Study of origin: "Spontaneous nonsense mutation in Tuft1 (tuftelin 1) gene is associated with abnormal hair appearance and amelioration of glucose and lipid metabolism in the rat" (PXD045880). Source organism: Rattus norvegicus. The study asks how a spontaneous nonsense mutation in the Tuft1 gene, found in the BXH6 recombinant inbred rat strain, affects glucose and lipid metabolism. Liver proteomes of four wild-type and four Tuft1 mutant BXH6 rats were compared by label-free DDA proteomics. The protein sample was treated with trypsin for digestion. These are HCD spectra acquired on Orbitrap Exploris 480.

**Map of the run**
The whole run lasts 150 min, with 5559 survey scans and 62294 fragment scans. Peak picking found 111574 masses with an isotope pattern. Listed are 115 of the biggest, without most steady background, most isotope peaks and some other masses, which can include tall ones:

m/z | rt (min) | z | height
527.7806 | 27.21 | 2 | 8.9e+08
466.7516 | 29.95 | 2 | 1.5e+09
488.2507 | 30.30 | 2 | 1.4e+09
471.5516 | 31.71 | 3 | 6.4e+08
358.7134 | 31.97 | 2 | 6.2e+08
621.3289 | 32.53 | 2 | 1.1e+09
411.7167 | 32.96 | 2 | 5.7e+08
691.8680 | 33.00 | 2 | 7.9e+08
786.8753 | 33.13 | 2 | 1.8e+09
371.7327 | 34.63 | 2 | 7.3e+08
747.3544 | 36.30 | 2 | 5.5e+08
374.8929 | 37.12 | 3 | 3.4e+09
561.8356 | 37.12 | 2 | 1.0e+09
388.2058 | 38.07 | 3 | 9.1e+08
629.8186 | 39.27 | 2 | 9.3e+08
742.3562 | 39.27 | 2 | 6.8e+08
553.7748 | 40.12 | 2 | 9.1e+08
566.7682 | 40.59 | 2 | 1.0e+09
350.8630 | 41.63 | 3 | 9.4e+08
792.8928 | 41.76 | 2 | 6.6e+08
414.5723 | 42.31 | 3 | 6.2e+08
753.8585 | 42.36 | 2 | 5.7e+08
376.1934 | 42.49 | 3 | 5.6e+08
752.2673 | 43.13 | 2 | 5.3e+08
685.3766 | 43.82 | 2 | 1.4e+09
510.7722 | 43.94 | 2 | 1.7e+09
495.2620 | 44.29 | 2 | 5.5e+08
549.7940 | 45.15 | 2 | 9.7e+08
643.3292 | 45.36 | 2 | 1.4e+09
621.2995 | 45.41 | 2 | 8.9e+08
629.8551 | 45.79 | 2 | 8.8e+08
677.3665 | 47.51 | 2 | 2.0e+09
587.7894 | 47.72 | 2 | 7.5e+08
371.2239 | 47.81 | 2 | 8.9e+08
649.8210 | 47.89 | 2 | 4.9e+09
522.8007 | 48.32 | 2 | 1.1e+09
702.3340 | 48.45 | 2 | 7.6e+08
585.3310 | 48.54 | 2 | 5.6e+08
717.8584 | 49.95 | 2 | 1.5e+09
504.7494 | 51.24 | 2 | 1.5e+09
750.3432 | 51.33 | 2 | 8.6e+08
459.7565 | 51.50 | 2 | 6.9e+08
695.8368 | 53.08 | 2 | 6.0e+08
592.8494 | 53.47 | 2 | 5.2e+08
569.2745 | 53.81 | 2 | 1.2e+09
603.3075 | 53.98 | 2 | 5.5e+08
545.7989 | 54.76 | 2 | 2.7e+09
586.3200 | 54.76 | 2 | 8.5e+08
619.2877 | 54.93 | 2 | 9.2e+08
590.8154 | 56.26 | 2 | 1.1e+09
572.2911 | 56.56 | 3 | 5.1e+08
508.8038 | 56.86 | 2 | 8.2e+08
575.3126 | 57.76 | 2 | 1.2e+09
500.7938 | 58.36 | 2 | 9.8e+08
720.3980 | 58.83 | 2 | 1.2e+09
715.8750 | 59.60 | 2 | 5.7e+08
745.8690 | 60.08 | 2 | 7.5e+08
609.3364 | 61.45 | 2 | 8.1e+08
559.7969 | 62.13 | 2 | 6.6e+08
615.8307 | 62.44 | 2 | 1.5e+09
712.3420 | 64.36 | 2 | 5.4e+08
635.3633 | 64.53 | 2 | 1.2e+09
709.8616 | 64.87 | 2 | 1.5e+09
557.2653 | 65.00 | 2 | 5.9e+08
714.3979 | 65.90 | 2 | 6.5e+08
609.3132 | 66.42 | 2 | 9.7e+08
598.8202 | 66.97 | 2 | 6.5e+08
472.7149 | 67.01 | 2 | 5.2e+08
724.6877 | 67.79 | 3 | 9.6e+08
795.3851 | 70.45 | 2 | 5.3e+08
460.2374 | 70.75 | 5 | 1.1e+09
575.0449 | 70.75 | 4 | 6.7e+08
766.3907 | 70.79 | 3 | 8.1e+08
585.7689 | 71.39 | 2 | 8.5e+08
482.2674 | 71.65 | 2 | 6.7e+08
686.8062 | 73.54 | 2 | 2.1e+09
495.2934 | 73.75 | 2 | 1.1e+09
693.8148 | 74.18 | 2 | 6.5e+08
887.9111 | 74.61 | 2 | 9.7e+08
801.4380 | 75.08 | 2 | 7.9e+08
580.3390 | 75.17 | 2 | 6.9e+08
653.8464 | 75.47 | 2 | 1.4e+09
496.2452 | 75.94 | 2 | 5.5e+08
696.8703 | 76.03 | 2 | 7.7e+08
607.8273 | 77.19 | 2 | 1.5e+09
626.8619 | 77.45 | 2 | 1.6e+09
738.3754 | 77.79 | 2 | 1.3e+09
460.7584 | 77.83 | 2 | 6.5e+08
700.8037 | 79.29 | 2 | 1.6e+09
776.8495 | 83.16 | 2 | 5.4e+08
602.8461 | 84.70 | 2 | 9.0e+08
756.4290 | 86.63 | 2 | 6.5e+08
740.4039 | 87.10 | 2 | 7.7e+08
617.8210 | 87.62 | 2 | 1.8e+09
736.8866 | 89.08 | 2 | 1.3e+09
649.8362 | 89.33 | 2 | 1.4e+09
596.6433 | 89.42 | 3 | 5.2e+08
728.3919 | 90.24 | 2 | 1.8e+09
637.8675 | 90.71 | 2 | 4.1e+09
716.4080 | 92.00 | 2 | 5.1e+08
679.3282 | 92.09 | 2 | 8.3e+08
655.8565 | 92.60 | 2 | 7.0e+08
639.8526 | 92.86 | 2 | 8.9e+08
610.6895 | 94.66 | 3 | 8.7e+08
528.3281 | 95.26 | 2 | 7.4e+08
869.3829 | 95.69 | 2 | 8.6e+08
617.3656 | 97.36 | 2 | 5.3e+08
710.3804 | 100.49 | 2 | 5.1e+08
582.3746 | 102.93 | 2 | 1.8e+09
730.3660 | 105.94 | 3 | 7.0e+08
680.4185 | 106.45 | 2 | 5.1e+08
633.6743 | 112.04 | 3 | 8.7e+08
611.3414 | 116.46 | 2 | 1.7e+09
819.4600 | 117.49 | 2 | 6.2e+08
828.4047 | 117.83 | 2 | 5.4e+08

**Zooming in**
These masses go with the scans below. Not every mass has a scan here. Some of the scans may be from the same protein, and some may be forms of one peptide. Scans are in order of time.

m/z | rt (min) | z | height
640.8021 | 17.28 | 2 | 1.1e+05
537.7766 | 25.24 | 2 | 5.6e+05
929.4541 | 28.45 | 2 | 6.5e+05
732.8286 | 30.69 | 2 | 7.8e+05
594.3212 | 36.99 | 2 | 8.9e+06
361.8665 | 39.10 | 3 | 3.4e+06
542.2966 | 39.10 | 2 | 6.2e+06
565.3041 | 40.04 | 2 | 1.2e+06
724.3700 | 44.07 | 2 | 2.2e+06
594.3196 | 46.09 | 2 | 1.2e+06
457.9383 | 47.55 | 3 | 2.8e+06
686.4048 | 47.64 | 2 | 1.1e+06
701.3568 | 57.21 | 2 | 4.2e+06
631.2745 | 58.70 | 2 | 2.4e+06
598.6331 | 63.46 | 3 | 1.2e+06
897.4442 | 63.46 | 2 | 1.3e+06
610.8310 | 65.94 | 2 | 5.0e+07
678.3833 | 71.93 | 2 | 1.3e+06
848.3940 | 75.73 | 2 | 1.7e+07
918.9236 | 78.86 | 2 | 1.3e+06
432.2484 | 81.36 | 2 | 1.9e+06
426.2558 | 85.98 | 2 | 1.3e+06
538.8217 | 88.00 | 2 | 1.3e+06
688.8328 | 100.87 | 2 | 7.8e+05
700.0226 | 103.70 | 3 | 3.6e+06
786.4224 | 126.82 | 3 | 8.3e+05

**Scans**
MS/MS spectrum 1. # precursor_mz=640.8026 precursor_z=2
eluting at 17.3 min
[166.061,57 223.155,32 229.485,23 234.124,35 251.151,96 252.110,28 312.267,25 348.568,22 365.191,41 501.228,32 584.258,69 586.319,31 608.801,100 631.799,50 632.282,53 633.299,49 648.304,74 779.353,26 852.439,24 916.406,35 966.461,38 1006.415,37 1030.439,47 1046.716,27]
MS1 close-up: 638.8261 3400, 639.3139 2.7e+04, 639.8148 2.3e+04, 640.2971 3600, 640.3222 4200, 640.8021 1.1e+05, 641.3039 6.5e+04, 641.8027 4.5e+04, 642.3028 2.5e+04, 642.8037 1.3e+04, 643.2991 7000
Candidates:
- IHNHMPEM(ox)QK (almost certain)
Protein: OXA1L, mitochondrial inner membrane protein (Oxa1l, D3ZRH1)
Peak labels: 223.155 = a2, 251.151 = b2, 252.110 = int HN, 365.191 = b3, 584.258 = y9 2+, 608.801 = precursor-CH4SO 2+, 631.799 = precursor-H2O 2+, 632.282 = precursor-NH3 2+, 633.299 = b5, 648.304 = y5, 779.353 = y6, 916.406 = y7, 1006.415 = b8, 1030.439 = y8

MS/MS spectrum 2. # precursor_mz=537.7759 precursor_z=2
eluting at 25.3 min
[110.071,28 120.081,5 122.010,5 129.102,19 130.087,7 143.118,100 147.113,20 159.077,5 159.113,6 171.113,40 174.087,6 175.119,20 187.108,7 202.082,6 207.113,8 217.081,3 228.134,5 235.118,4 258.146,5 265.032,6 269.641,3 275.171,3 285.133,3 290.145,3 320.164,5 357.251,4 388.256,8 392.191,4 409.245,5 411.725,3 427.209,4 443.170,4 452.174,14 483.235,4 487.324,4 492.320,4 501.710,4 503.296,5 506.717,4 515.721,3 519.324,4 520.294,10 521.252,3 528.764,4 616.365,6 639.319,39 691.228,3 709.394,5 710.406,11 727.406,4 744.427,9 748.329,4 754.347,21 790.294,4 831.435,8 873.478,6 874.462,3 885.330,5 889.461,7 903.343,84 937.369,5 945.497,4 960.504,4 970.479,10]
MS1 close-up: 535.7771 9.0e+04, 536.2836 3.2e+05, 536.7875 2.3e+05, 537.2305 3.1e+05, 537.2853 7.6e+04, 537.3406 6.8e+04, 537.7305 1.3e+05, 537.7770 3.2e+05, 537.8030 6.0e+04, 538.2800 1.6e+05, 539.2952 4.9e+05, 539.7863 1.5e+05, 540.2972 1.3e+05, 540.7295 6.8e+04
Candidates:
- NSEQEVLQK (highly likely)
Protein: NBAS subunit of NRZ tethering complex (Nbas, F1M0U5)
Peak labels: 129.102 = y1-H2O, 130.087 = y1-NH3, 147.113 = y1, 174.087 = a2, 202.082 = b2, 258.146 = y2-NH3, 275.171 = y2, 388.256 = y3, 487.324 = y4, 528.764 = precursor-H2O 2+, 616.365 = y5, 727.406 = y6-NH3, 744.427 = y6, 873.478 = y7, 960.504 = y8

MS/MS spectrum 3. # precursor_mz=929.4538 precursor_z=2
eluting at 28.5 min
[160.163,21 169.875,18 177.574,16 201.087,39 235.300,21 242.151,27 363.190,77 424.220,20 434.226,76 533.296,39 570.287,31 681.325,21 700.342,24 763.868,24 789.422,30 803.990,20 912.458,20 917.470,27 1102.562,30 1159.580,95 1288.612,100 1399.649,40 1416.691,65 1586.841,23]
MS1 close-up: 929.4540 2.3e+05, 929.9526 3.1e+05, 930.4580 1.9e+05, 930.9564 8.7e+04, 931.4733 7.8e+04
Candidates:
- EALQQEGGQQQQVASEK (almost certain)
Protein: Golgin subfamily A member 4 (Golga4, Q5U4E6)
Peak labels: 201.087 = b2, 242.151 = int LQ, 363.190 = y3, 424.220 = b4-H2O, 434.226 = y4, 533.296 = y5, 570.287 = b5, 681.325 = b6-H2O, 700.342 = y13-NH3 2+, 763.868 = y14-H2O 2+, 789.422 = y7, 917.470 = y8, 1102.562 = y10, 1159.580 = y11, 1288.612 = y12, 1399.649 = y13-NH3, 1416.691 = y13

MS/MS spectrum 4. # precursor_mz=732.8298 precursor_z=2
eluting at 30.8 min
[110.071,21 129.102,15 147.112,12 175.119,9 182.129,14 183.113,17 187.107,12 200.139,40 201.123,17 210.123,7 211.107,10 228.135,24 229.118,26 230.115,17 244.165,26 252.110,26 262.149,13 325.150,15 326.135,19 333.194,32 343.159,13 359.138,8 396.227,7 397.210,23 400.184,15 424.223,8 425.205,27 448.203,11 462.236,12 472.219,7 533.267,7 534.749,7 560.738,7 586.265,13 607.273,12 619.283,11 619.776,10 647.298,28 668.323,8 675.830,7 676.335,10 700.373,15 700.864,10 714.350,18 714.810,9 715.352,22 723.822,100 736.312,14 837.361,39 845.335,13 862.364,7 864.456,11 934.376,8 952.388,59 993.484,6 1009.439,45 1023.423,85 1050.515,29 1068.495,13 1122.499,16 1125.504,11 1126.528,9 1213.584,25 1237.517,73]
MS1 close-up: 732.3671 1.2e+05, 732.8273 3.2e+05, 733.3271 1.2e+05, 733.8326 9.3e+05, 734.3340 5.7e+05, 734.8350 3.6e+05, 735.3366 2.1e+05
Candidates:
- QVDVADTESEESR (almost certain)
Protein: NBAS subunit of NRZ tethering complex (Nbas, F1M0U5)
Peak labels: 175.119 = y1, 200.139 = a2, 210.123 = b2-H2O, 211.107 = b2-NH3, 228.135 = b2, 262.149 = y2, 325.150 = b3-H2O, 326.135 = b3-NH3, 343.159 = b3, 424.223 = b4-H2O, 425.205 = b4-NH3, 607.273 = y5, 723.822 = precursor-H2O 2+, 736.312 = y6, 837.361 = y7, 934.376 = y8-H2O, 952.388 = y8, 1023.423 = y9, 1122.499 = y10, 1237.517 = y11

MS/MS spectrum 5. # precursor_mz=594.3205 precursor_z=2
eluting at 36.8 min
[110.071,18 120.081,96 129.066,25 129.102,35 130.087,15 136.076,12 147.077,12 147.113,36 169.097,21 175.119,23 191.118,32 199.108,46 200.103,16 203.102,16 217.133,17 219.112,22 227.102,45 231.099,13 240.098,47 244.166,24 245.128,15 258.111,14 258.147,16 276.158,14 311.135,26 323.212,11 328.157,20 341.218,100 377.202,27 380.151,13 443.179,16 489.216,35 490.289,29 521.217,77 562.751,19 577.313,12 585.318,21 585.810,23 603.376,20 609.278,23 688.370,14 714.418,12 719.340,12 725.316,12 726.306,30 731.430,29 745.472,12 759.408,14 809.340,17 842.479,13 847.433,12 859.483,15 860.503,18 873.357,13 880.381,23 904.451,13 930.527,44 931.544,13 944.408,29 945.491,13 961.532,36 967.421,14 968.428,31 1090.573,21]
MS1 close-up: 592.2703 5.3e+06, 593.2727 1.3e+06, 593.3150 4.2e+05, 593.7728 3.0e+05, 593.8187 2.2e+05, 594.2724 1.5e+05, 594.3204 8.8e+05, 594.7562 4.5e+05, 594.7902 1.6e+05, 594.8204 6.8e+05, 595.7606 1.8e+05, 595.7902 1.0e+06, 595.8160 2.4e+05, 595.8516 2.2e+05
Candidates:
- EQAQQILTEK (almost certain)
Protein: Golgin subfamily A member 4 (Golga4, Q5U4E6)
Peak labels: 129.102 = y1-H2O, 130.087 = y1-NH3, 147.113 = y1, 240.098 = b2-H2O, 258.111 = b2, 258.147 = y2-H2O, 276.158 = y2, 311.135 = b3-H2O, 377.202 = y3, 490.289 = y4, 585.318 = precursor-H2O 2+, 585.810 = precursor-NH3 2+, 603.376 = y5, 731.430 = y6, 859.483 = y7, 930.527 = y8

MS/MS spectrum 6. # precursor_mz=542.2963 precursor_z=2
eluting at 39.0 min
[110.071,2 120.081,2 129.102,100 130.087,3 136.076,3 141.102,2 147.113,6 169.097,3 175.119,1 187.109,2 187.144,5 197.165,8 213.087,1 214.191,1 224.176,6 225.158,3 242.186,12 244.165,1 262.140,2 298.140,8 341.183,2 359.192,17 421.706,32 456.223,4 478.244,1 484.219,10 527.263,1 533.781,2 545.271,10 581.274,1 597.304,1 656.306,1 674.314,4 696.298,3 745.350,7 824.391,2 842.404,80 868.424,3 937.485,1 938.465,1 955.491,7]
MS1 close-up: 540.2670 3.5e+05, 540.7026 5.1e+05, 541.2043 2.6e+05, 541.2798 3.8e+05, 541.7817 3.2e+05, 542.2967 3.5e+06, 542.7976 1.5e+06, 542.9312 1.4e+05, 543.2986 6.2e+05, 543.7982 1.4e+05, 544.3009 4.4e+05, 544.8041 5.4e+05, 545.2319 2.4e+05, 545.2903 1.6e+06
Candidates:
- KLPAEWPDK (almost certain)
Protein: Prostaglandin reductase 1 (Ptgr1, P97584)
Peak labels: 129.102 = y1-H2O, 130.087 = y1-NH3, 141.102 = int PA-CO, 147.113 = y1, 169.097 = int PA, 213.087 = int PD, 214.191 = a2, 224.176 = b2-H2O, 225.158 = b2-NH3, 242.186 = b2, 262.140 = y2, 298.140 = int PAE, 341.183 = y3-H2O, 359.192 = y3, 421.706 = y7 2+, 478.244 = y8 2+, 484.219 = int PAEW, 527.263 = y4-H2O, 533.781 = precursor-NH3 2+, 545.271 = y4, 581.274 = int PAEWP, 656.306 = y5-H2O, 674.314 = y5, 696.298 = int PAEWPD, 745.350 = y6, 824.391 = y7-H2O, 842.404 = y7, 937.485 = b8, 938.465 = y8-NH3, 955.491 = y8

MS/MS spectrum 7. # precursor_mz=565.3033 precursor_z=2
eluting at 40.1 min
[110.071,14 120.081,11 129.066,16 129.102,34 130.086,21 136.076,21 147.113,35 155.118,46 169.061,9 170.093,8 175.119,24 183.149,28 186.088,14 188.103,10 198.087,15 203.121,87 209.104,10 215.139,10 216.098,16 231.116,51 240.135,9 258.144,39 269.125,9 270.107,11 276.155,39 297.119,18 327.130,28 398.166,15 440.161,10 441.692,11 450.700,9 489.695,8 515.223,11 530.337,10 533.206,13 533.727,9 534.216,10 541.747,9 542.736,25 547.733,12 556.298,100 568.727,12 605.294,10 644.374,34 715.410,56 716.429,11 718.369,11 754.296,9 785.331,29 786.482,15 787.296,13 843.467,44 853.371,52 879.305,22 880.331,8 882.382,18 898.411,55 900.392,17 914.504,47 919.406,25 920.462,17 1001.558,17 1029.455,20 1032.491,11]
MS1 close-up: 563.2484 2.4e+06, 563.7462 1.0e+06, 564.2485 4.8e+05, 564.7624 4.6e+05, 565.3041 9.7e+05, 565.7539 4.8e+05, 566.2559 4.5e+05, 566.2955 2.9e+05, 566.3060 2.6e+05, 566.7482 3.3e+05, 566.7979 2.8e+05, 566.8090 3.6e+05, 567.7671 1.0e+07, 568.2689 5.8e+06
Candidates:
- QSAGAANELLR (almost certain)
Protein: NBAS subunit of NRZ tethering complex (Nbas, F1M0U5)
Peak labels: 175.119 = y1, 188.103 = a2, 198.087 = b2-H2O, 216.098 = b2, 269.125 = b3-H2O, 270.107 = b3-NH3, 327.130 = b4-NH3, 398.166 = b5-NH3, 556.298 = precursor-H2O 2+, 644.374 = y5, 715.410 = y6, 843.467 = y8, 914.504 = y9

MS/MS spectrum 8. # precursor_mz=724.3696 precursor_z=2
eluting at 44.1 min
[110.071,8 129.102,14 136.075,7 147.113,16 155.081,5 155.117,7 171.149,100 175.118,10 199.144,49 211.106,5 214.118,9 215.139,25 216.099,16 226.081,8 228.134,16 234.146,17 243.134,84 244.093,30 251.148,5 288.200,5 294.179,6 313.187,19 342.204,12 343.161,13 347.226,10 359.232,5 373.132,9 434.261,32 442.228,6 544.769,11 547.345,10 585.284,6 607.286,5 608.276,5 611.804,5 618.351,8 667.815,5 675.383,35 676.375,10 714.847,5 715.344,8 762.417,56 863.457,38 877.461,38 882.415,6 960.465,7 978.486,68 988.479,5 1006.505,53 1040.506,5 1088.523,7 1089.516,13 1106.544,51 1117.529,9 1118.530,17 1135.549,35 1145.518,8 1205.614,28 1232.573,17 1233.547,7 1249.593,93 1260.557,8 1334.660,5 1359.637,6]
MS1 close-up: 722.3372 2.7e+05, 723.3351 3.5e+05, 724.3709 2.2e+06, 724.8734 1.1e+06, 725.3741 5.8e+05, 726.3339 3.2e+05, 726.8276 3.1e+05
Candidates:
- VVNEEDSQLSLSK (almost certain)
Protein: Deoxynucleotidyltransferase, terminal, interacting protein 2 (Dnttip2, D3ZHM7)
Peak labels: 129.102 = y1-H2O, 147.113 = y1, 171.149 = a2, 199.144 = b2, 214.118 = int VN, 216.099 = int SQ, 226.081 = int NE-H2O, 234.146 = y2, 244.093 = int NE, 313.187 = b3, 343.161 = int VNE, 347.226 = y3, 434.261 = y4, 442.228 = b4, 547.345 = y5, 877.461 = y8, 1006.505 = y9, 1117.529 = y10-H2O, 1118.530 = y10-NH3, 1135.549 = y10, 1232.573 = y11-NH3, 1249.593 = y11

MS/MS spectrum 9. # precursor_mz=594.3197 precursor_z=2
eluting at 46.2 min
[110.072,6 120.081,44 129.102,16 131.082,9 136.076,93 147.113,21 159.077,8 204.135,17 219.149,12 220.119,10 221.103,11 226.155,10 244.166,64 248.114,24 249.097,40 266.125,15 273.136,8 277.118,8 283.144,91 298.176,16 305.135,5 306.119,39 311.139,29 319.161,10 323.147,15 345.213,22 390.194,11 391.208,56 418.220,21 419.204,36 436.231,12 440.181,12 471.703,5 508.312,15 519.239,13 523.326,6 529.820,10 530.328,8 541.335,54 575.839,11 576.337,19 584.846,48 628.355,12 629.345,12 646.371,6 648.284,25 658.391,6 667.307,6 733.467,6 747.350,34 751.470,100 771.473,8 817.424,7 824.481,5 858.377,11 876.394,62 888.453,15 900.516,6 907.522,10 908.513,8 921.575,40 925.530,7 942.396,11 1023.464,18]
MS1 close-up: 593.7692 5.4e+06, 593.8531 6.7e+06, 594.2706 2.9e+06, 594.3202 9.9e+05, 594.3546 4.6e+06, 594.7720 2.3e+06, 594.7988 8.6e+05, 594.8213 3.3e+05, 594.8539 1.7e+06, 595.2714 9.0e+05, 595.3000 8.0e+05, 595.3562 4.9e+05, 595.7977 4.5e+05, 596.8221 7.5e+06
Candidates:
- SAEELQQALAK (highly likely)
Protein: Golgin subfamily A member 4 (Golga4, Q5U4E6)
Peak labels: 129.102 = y1-H2O, 131.082 = a2, 147.113 = y1, 159.077 = b2, 530.328 = y5, 658.391 = y6, 771.473 = y7, 900.516 = y8
Probably mixed in: YFEVEEADGK (2+), giving 204.135 = y2, 311.139 = b2, 319.161 = y3, 440.181 = b3, 519.239 = y5, 648.284 = y6, 747.350 = y7, 876.394 = y8, 1023.464 = y9

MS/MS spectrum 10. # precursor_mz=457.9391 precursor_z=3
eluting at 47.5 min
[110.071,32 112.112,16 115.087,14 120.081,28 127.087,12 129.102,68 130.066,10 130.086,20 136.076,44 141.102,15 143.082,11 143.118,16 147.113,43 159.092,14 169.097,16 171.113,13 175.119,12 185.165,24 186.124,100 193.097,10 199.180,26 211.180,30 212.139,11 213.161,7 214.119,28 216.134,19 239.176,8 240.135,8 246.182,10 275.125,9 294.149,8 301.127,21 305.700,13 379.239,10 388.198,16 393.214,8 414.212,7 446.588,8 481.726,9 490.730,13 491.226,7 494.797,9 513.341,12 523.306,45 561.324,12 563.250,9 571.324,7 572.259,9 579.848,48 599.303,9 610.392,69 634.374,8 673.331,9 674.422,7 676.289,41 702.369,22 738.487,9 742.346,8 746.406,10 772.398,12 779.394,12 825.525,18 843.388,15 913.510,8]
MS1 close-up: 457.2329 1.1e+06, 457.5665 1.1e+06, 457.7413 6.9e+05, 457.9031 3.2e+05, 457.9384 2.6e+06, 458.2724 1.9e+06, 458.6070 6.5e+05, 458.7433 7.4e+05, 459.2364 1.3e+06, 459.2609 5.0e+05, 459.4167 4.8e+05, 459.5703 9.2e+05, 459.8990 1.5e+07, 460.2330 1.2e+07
Candidates:
- NVLGYSKPPVAVK (almost certain)
Protein: D-2-hydroxyglutarate dehydrogenase, mitochondrial (D2hgdh, P84850)
Peak labels: 129.102 = y1-H2O, 130.086 = y1-NH3, 136.076 = imm(Y), 147.113 = y1, 186.124 = a2, 214.119 = b2, 246.182 = y2, 305.700 = y6 2+, 494.797 = y9 2+, 513.341 = y5, 523.306 = y10 2+, 579.848 = y11 2+, 610.392 = y6, 738.487 = y7, 825.525 = y8

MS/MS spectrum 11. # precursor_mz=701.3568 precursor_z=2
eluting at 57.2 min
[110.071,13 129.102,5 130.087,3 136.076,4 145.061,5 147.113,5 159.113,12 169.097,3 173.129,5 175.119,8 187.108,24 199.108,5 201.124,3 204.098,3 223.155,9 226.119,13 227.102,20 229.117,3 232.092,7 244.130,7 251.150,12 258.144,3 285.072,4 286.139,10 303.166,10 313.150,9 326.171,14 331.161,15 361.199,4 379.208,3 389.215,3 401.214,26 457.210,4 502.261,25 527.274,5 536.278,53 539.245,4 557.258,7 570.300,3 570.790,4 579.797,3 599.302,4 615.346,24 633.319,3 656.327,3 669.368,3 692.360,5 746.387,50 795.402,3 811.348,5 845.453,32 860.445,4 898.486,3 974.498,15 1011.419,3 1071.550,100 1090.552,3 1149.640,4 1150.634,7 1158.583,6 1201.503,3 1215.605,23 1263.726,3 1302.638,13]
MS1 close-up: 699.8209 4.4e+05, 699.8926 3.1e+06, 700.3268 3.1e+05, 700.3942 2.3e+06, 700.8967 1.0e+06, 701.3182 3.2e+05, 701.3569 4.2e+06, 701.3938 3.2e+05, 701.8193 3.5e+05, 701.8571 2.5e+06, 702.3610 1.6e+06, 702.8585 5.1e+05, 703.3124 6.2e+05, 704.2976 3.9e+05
Candidates:
- VSGSPEVMLTPER (almost certain)
Protein: D-2-hydroxyglutarate dehydrogenase, mitochondrial (D2hgdh, P84850)
Peak labels: 145.061 = int SG, 159.113 = a2, 169.097 = b2-H2O, 175.119 = y1, 187.108 = b2, 199.108 = int TP, 201.124 = int EV-CO, 226.119 = b3-H2O, 227.102 = int PE, 229.117 = int EV, 232.092 = int SGS, 244.130 = b3, 303.166 = a4, 313.150 = b4-H2O, 326.171 = int PEV, 331.161 = b4, 401.214 = y3, 457.210 = int PEVM, 502.261 = y4, 527.274 = y9-H2O 2+, 536.278 = y9 2+, 539.245 = b6-H2O, 557.258 = b6, 570.790 = y10-H2O 2+, 579.797 = y10 2+, 599.302 = y11-H2O 2+, 615.346 = y5, 656.327 = b7, 746.387 = y6, 845.453 = y7, 974.498 = y8, 1071.550 = y9, 1158.583 = y10, 1215.605 = y11, 1302.638 = y12

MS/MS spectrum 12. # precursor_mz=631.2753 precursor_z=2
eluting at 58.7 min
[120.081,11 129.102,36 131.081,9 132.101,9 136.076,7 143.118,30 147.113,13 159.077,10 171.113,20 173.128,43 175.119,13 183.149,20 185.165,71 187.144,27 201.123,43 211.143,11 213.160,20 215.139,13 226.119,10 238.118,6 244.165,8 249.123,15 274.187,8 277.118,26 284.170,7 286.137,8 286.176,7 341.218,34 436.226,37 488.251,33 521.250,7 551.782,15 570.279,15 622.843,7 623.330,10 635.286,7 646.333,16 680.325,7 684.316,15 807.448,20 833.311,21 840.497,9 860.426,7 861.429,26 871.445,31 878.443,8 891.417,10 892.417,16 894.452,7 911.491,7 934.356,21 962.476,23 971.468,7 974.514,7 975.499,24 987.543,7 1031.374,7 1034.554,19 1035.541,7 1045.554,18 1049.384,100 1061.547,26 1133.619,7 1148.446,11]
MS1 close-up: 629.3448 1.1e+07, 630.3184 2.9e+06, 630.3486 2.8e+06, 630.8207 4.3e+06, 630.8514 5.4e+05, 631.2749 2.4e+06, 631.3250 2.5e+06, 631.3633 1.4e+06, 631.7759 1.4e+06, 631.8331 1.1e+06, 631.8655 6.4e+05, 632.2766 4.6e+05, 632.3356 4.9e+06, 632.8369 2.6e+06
Candidates:
- LVDTC(mmts)YQSMR (almost certain)
Protein: 1-acyl-sn-glycerol-3-phosphate acyltransferase (Agpat2, A6JTG5)
Peak labels: 136.076 = imm(Y), 175.119 = y1, 185.165 = a2, 213.160 = b2, 521.250 = y4, 684.316 = y5, 833.311 = y6, 934.356 = y7, 1031.374 = y8-H2O, 1049.384 = y8, 1148.446 = y9
Probably mixed in: GLDPYNM(ox)LPPK (2+), giving 147.113 = y1, 171.113 = b2, 244.165 = y2, 286.137 = b3, 341.218 = y3, 878.443 = y7, 975.499 = y8

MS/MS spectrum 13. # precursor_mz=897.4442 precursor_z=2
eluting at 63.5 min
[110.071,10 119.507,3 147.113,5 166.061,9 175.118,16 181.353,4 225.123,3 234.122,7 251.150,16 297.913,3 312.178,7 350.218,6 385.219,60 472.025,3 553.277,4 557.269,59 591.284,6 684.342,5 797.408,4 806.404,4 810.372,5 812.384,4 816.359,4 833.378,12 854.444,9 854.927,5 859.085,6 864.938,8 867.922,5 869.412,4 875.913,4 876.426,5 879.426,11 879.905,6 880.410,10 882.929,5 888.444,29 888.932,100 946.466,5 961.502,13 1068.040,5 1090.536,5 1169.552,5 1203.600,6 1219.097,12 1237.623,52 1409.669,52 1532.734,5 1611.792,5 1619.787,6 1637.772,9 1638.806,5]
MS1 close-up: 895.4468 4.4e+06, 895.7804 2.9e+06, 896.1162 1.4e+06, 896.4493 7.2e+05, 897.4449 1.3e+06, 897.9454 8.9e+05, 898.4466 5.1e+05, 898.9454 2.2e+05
Candidates:
- RLDGDFELGSISNQSR (almost certain)
Protein: Phosphatidylcholine translocator ABCB4 (Abcb4, Q08201)
Peak labels: 175.118 = y1, 385.219 = b3, 557.269 = b5, 591.284 = y5, 816.359 = b7-NH3, 833.378 = b7, 888.444 = precursor-H2O 2+, 888.932 = precursor-NH3 2+, 946.466 = b8, 961.502 = y9, 1203.600 = b11, 1237.623 = y11, 1409.669 = y13, 1532.734 = b14, 1619.787 = b15, 1637.772 = y15

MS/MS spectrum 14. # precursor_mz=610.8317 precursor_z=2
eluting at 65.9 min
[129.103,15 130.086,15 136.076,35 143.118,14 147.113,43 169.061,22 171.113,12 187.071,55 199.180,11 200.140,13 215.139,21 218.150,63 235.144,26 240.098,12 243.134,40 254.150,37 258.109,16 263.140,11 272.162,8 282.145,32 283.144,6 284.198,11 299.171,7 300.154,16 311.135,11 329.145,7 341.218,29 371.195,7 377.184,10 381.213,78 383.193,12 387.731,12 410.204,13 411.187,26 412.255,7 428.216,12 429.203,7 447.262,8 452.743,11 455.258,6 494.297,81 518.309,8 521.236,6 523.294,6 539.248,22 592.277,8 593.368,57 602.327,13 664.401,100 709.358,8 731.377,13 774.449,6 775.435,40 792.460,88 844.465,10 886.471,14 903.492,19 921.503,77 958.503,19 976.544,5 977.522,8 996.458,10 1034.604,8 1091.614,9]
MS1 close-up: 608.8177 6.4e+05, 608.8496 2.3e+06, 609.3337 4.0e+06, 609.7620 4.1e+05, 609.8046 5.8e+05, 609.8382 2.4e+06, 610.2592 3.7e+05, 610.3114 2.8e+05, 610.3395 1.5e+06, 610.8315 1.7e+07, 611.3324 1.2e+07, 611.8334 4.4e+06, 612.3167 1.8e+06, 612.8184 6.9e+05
Candidates:
- EGLEQAVLYAK (almost certain)
Protein: Putative hydroxypyruvate isomerase (Hyi, F1LZJ4)
Peak labels: 129.103 = y1-H2O, 130.086 = y1-NH3, 136.076 = imm(Y), 143.118 = int GL-CO, 147.113 = y1, 169.061 = b2-H2O, 171.113 = int GL, 187.071 = b2, 200.140 = y2-H2O, 215.139 = int LE-CO, 218.150 = y2, 240.098 = int EQ-H2O, 243.134 = int LE, 258.109 = int EQ, 272.162 = a3, 282.145 = b3-H2O, 284.198 = int AVL, 299.171 = int QAV, 300.154 = b3, 311.135 = int EQA-H2O, 329.145 = int EQA, 371.195 = int LEQ, 381.213 = y3, 411.187 = b4-H2O, 412.255 = int QAVL, 428.216 = int GLEQ, 429.203 = b4, 447.262 = int AVLY, 452.743 = y8-NH3 2+, 494.297 = y4, 539.248 = b5-H2O, 593.368 = y5, 664.401 = y6, 709.358 = b7-H2O, 775.435 = y7-NH3, 792.460 = y7, 903.492 = y8-H2O, 921.503 = y8, 1091.614 = y10

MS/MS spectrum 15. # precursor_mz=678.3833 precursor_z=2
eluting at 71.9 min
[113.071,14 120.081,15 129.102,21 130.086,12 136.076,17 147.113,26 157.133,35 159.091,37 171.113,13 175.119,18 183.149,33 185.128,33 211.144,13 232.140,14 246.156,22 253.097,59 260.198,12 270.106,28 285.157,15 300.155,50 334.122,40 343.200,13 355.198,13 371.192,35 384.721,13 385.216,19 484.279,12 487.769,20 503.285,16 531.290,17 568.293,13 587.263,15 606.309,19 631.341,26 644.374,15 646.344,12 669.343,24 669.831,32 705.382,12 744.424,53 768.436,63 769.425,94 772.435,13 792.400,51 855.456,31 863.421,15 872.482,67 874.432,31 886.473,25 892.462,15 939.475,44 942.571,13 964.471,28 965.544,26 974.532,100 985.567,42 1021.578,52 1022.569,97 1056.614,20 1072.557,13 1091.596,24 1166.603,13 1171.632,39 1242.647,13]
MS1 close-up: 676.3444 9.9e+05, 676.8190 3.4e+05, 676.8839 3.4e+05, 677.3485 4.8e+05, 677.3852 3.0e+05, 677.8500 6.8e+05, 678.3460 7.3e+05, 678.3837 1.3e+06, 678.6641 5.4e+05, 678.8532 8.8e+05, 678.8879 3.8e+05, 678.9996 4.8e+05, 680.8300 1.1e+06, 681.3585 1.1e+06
Candidates:
- LADALQLQDQLK (almost certain)
Protein: ATP binding cassette subfamily A member 8 (Abca8, A0ABK0LH86)
Peak labels: 129.102 = y1-H2O, 130.086 = y1-NH3, 147.113 = y1, 157.133 = a2, 185.128 = b2, 260.198 = y2, 300.155 = b3, 343.200 = a4, 371.192 = b4, 484.279 = b5, 503.285 = y4, 631.341 = y5, 744.424 = y6, 855.456 = y7-NH3, 872.482 = y7, 985.567 = y8, 1056.614 = y9, 1171.632 = y10

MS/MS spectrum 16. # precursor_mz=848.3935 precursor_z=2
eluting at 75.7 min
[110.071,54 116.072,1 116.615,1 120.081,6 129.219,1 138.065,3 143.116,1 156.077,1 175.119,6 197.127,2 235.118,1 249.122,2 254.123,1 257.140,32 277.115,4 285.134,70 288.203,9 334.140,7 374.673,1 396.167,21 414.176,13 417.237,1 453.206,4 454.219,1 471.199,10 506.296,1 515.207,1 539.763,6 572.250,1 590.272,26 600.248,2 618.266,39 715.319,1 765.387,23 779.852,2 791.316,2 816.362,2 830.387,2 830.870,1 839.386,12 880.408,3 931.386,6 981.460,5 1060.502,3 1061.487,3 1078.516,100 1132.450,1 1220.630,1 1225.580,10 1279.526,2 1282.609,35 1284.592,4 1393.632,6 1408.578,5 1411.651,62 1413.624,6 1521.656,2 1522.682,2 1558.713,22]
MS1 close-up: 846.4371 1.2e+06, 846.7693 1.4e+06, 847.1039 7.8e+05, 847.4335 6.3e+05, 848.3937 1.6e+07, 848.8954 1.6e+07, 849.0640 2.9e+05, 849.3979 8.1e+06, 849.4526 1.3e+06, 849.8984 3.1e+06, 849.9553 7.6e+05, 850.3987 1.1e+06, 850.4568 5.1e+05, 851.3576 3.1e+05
Candidates:
- HFEGFPTDSNFELR (almost certain)
Protein: Prostaglandin reductase 1 (Ptgr1, P97584)
Peak labels: 110.071 = imm(H), 120.081 = imm(F), 175.119 = y1, 249.122 = int FE-CO, 257.140 = a2, 277.115 = int FE, 285.134 = b2, 288.203 = y2, 334.140 = int FEG, 396.167 = b3-H2O, 414.176 = b3, 417.237 = y3, 471.199 = b4, 515.207 = int PTDSN, 539.763 = y9 2+, 590.272 = a5, 600.248 = b5-H2O, 618.266 = b5, 715.319 = b6, 765.387 = y6, 779.852 = y13 2+, 816.362 = b7, 839.386 = precursor-H2O 2+, 880.408 = y7, 931.386 = b8, 981.460 = y8, 1060.502 = y9-H2O, 1061.487 = y9-NH3, 1078.516 = y9, 1132.450 = b10, 1225.580 = y10, 1279.526 = b11, 1282.609 = y11, 1393.632 = y12-H2O, 1408.578 = b12, 1411.651 = y12, 1521.656 = b13, 1558.713 = y13

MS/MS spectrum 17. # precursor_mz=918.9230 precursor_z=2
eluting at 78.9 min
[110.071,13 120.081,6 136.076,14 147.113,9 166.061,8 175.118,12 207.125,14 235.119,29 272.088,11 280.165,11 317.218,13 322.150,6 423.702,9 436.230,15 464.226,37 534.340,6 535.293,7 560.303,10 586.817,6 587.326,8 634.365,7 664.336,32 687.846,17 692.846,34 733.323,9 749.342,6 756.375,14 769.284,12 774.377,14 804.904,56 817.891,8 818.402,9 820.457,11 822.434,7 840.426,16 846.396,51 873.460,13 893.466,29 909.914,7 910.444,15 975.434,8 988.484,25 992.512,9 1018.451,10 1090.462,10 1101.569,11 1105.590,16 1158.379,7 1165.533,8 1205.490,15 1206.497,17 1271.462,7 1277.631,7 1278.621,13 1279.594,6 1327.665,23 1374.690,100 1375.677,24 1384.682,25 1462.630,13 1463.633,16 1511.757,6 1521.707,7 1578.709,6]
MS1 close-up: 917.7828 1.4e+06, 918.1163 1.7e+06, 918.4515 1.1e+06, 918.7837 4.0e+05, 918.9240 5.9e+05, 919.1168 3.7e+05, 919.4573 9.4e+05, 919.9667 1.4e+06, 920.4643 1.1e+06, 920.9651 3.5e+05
Candidates:
- DSSYGPEIDSHDFVLR (almost certain)
Protein: CMP-N-acetylneuraminate-beta-galactosamide-alpha-2,3-sialyltransferase 1 (St3gal1, Q6H8N0)
Peak labels: 110.071 = imm(H), 120.081 = imm(F), 136.076 = imm(Y), 175.118 = y1, 272.088 = b3-H2O, 534.340 = y4, 664.336 = y11 2+, 692.846 = y12 2+, 774.377 = y13 2+, 817.891 = y14 2+, 873.460 = y7, 909.914 = precursor-H2O 2+, 988.484 = y8, 1101.569 = y9, 1327.665 = y11, 1384.682 = y12

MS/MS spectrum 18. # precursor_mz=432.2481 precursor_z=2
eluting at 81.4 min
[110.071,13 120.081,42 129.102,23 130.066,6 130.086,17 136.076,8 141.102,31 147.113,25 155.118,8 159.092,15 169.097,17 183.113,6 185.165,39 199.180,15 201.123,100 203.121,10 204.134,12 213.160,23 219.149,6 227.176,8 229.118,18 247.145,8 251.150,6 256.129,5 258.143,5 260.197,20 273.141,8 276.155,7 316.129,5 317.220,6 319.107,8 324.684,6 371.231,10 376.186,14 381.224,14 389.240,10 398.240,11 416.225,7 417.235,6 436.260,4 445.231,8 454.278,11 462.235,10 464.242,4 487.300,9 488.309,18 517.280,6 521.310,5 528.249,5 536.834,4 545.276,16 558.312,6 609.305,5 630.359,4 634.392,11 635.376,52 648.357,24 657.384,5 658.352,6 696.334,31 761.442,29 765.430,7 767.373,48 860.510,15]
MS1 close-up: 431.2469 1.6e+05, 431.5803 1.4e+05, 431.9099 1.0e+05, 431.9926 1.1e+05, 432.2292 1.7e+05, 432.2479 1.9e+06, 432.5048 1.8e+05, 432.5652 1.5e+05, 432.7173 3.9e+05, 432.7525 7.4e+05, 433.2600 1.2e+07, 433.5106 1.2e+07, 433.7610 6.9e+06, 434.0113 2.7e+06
Candidates:
- DLFVELK (more likely than not)
Protein: Glypican 4 (Gpc4, Q642B0), if the peptide is right
Peak labels: 120.081 = imm(F), 129.102 = y1-H2O, 130.086 = y1-NH3, 147.113 = y1, 201.123 = a2, 229.118 = b2, 260.197 = y2, 371.231 = y3-H2O, 376.186 = b3, 389.240 = y3, 488.309 = y4, 635.376 = y5
Probably mixed in: VMLFGLGK (2+), giving 204.134 = y2, 317.220 = y3, 521.310 = y5, 634.392 = y6, 765.430 = y7

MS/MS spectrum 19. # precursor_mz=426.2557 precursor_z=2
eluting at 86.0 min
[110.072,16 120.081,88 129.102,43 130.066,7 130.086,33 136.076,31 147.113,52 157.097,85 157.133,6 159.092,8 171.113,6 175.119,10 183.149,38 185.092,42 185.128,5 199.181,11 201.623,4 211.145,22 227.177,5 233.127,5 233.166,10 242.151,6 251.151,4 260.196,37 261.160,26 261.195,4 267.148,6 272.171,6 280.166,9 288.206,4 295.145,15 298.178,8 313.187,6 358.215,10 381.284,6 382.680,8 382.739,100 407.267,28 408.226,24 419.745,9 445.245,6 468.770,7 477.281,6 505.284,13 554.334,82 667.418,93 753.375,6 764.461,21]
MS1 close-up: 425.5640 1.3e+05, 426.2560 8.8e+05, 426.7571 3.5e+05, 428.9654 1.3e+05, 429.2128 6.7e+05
Candidates:
- SPLFFLK (almost certain)
Protein: ATP binding cassette subfamily A member 8 (Abca8, A0ABK0LH86)
Peak labels: 120.081 = imm(F), 129.102 = y1-H2O, 130.086 = y1-NH3, 147.113 = y1, 157.097 = a2, 183.149 = int PL-CO, 185.092 = b2, 211.145 = int PL, 233.166 = int LF-CO, 260.196 = y2, 261.160 = int LF, 267.148 = int FF-CO, 280.166 = b3-H2O, 295.145 = int FF, 298.178 = b3, 358.215 = int PLF, 382.739 = y6 2+, 407.267 = y3, 408.226 = int LFF, 445.245 = b4, 505.284 = int PLFF, 554.334 = y4, 667.418 = y5

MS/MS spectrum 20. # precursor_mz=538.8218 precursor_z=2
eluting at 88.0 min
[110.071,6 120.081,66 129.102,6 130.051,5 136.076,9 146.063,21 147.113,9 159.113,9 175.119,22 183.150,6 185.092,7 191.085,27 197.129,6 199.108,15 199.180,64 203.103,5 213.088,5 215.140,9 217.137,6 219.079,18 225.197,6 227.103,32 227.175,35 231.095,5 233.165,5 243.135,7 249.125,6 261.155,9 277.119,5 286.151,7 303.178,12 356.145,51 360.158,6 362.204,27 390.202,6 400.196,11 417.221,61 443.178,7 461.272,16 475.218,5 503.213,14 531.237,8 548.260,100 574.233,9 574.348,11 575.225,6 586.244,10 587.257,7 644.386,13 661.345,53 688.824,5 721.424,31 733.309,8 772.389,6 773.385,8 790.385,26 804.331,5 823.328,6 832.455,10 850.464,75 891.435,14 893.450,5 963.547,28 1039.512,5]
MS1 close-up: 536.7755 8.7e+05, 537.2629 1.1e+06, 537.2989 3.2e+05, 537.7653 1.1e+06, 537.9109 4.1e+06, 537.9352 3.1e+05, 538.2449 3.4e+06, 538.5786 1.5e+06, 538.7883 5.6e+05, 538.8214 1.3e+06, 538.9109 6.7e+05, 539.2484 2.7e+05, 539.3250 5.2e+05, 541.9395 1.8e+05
Candidates:
- ILEFLVTGGK (almost certain)
Protein: Solute carrier family 43, member 1 (Slc43a1, A0A8I6A4J7)
Peak labels: 120.081 = imm(F), 129.102 = y1-H2O, 147.113 = y1, 199.180 = a2, 215.140 = int LE-CO, 227.175 = b2, 243.135 = int LE, 249.125 = int EF-CO, 261.155 = y3, 277.119 = int EF, 362.204 = y4, 390.202 = int LEF, 417.221 = y8-NH3 2+, 461.272 = y5, 574.348 = y6, 721.424 = y7, 832.455 = y8-H2O, 850.464 = y8, 963.547 = y9
Probably mixed in: MSPEEFTEIMNQR (3+), giving 175.119 = y1, 219.079 = b2, 303.178 = y2, 548.260 = y4, 661.345 = y5, 790.385 = y6, 891.435 = y7

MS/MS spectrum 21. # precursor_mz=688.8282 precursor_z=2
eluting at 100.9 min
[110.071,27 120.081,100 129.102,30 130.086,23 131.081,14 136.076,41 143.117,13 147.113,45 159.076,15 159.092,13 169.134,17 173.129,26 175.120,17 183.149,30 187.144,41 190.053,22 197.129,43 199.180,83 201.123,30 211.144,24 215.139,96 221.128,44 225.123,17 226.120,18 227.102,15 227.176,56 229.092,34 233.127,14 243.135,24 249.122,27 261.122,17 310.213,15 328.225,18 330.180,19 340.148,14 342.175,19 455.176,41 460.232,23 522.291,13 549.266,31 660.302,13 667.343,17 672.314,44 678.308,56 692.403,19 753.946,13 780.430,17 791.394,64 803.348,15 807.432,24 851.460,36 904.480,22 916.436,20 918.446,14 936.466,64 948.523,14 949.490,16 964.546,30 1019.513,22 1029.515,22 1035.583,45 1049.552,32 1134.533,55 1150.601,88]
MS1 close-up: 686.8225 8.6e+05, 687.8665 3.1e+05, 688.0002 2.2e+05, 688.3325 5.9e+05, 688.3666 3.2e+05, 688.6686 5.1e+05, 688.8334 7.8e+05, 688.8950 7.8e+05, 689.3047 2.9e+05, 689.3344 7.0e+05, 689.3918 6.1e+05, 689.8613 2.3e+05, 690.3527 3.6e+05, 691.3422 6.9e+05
Candidates:
- ELDDLIESWEK (highly likely)
Protein: Golgin subfamily A member 4 (Golga4, Q5U4E6)
Peak labels: 129.102 = y1-H2O, 130.086 = y1-NH3, 147.113 = y1, 159.092 = imm(W), 215.139 = a2, 225.123 = b2-H2O, 243.135 = b2, 340.148 = b3-H2O, 455.176 = b4-H2O, 549.266 = y4, 660.302 = y5-H2O, 678.308 = y5, 791.394 = y6, 904.480 = y7, 1019.513 = y8, 1134.533 = y9

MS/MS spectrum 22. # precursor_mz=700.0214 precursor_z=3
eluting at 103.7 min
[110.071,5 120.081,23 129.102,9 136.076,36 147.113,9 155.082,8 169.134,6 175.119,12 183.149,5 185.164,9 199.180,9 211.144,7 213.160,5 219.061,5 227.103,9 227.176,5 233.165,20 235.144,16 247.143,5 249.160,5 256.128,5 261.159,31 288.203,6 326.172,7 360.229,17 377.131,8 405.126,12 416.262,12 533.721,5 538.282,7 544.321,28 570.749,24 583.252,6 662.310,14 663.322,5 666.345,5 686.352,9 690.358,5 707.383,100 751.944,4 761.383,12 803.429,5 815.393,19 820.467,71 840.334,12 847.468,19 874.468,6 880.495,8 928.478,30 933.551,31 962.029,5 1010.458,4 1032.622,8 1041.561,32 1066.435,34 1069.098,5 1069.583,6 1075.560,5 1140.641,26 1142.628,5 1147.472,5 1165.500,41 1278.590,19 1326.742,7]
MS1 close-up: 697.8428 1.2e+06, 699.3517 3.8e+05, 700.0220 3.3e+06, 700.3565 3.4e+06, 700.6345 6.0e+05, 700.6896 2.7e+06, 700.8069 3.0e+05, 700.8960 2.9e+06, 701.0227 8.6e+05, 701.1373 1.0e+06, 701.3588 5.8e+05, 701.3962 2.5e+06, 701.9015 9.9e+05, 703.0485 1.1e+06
Candidates:
- TGPC(mmts)PPGPSPEVIIYQQLR (almost certain)
Protein: Prostaglandin reductase 1 (Ptgr1, P97584)
Peak labels: 136.076 = imm(Y), 155.082 = int GP, 175.119 = y1, 185.164 = int VI-CO, 199.180 = int II-CO, 213.160 = int VI, 227.103 = int PE, 227.176 = int II, 256.128 = b3, 288.203 = y2, 326.172 = int PEV, 377.131 = a4, 405.126 = b4, 416.262 = y3, 544.321 = y4, 690.358 = y5-NH3, 707.383 = y5, 820.467 = y6, 840.334 = b9, 847.468 = y15 2+, 933.551 = y7, 1032.622 = y8, 1066.435 = b11, 1165.500 = b12, 1278.590 = b13
Probably mixed in: LFVLLEYNYVK (2+), giving 147.113 = y1, 261.159 = b2, 360.229 = b3, 686.352 = y5, 815.393 = y6, 928.478 = y7, 1041.561 = y8

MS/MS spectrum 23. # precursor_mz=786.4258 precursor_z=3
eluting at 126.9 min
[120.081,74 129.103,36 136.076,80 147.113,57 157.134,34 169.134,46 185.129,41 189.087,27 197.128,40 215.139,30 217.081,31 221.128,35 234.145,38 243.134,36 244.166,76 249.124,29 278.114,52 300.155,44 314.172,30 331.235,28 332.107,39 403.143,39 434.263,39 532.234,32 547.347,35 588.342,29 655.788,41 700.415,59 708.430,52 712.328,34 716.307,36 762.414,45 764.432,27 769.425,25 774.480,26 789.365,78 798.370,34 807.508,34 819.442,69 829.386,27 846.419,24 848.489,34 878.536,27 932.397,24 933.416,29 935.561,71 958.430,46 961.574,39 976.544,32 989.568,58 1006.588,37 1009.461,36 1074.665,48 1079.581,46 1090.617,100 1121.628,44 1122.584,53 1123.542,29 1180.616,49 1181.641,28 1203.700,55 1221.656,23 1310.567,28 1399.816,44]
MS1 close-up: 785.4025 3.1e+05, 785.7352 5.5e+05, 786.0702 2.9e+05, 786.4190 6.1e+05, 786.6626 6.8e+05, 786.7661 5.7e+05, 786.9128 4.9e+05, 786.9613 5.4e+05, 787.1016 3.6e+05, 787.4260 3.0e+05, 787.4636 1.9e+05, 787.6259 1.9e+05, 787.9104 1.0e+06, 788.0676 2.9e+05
Candidates:
- SEDALEALEPVLTSQNILSISK (almost certain)
Protein: NBAS subunit of NRZ tethering complex (Nbas, F1M0U5)
Peak labels: 129.103 = y1-H2O, 147.113 = y1, 189.087 = a2, 217.081 = b2, 234.145 = y2, 300.155 = int DAL, 314.172 = int ALE, 332.107 = b3, 403.143 = b4, 434.263 = y4, 547.347 = y5, 700.415 = y13 2+, 716.307 = b7, 774.480 = y7, 829.386 = b8, 848.489 = y16-NH3 2+, 958.430 = b9, 989.568 = y9, 1090.617 = y10, 1203.700 = y11, 1399.816 = y13

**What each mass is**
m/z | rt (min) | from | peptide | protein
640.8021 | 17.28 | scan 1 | IHNHMPEM(ox)QK | Oxa1l
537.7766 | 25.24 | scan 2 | NSEQEVLQK | Nbas
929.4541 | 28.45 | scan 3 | EALQQEGGQQQQVASEK | Golga4
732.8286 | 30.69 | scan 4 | QVDVADTESEESR | Nbas
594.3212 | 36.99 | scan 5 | EQAQQILTEK | Golga4
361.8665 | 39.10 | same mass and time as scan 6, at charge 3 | KLPAEWPDK | Ptgr1
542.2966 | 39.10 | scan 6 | KLPAEWPDK | Ptgr1
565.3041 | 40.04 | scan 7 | QSAGAANELLR | Nbas
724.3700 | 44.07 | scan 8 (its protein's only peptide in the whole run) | VVNEEDSQLSLSK | Dnttip2 (rests on one peptide)
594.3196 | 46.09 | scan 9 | SAEELQQALAK | Golga4
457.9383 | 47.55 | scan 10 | NVLGYSKPPVAVK | D2hgdh
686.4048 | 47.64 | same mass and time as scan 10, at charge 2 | NVLGYSKPPVAVK | D2hgdh
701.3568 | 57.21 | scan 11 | VSGSPEVMLTPER | D2hgdh
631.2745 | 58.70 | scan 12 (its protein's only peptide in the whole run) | LVDTC(mmts)YQSMR | Agpat2 (rests on one peptide)
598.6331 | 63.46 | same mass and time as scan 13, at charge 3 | RLDGDFELGSISNQSR | Abcb4
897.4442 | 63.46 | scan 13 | RLDGDFELGSISNQSR | Abcb4
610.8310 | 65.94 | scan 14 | EGLEQAVLYAK | Hyi
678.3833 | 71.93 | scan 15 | LADALQLQDQLK | Abca8
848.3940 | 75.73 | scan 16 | HFEGFPTDSNFELR | Ptgr1
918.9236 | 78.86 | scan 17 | DSSYGPEIDSHDFVLR | St3gal1
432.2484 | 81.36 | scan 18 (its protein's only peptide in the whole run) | DLFVELK (uncertain) | Gpc4, if the peptide is right (rests on one peptide)
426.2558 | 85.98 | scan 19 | SPLFFLK | Abca8
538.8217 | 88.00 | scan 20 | ILEFLVTGGK | Slc43a1
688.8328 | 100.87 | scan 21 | ELDDLIESWEK | Golga4
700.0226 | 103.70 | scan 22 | TGPC(mmts)PPGPSPEVIIYQQLR | Ptgr1
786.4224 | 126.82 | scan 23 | SEDALEALEPVLTSQNILSISK | Nbas

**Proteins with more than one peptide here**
- Scans 2, 4, 7 and 23: 4 peptides of NBAS subunit of NRZ tethering complex (Nbas, F1M0U5). These scans cover residues 979-989, 1829-1850, 2000-2008 and 2166-2178 of its 2393 residues.
- Scans 3, 5, 9 and 21: 4 peptides of Golgin subfamily A member 4 (Golga4, Q5U4E6). These scans cover residues 835-845, 942-951, 1080-1090 and 1362-1378 of its 2259 residues.
- Scans 6, 16 and 22: 3 peptides of Prostaglandin reductase 1 (Ptgr1, P97584). These scans cover residues 12-25, 104-112 and 248-266 of its 329 residues.
- Scans 10 and 11: 2 peptides of D-2-hydroxyglutarate dehydrogenase, mitochondrial (D2hgdh, P84850). These scans cover residues 53-65 and 498-510 of its 535 residues.
- Scans 15 and 19: 2 peptides of ATP binding cassette subfamily A member 8 (Abca8, A0ABK0LH86). These scans cover residues 431-437 and 1400-1411 of its 1620 residues.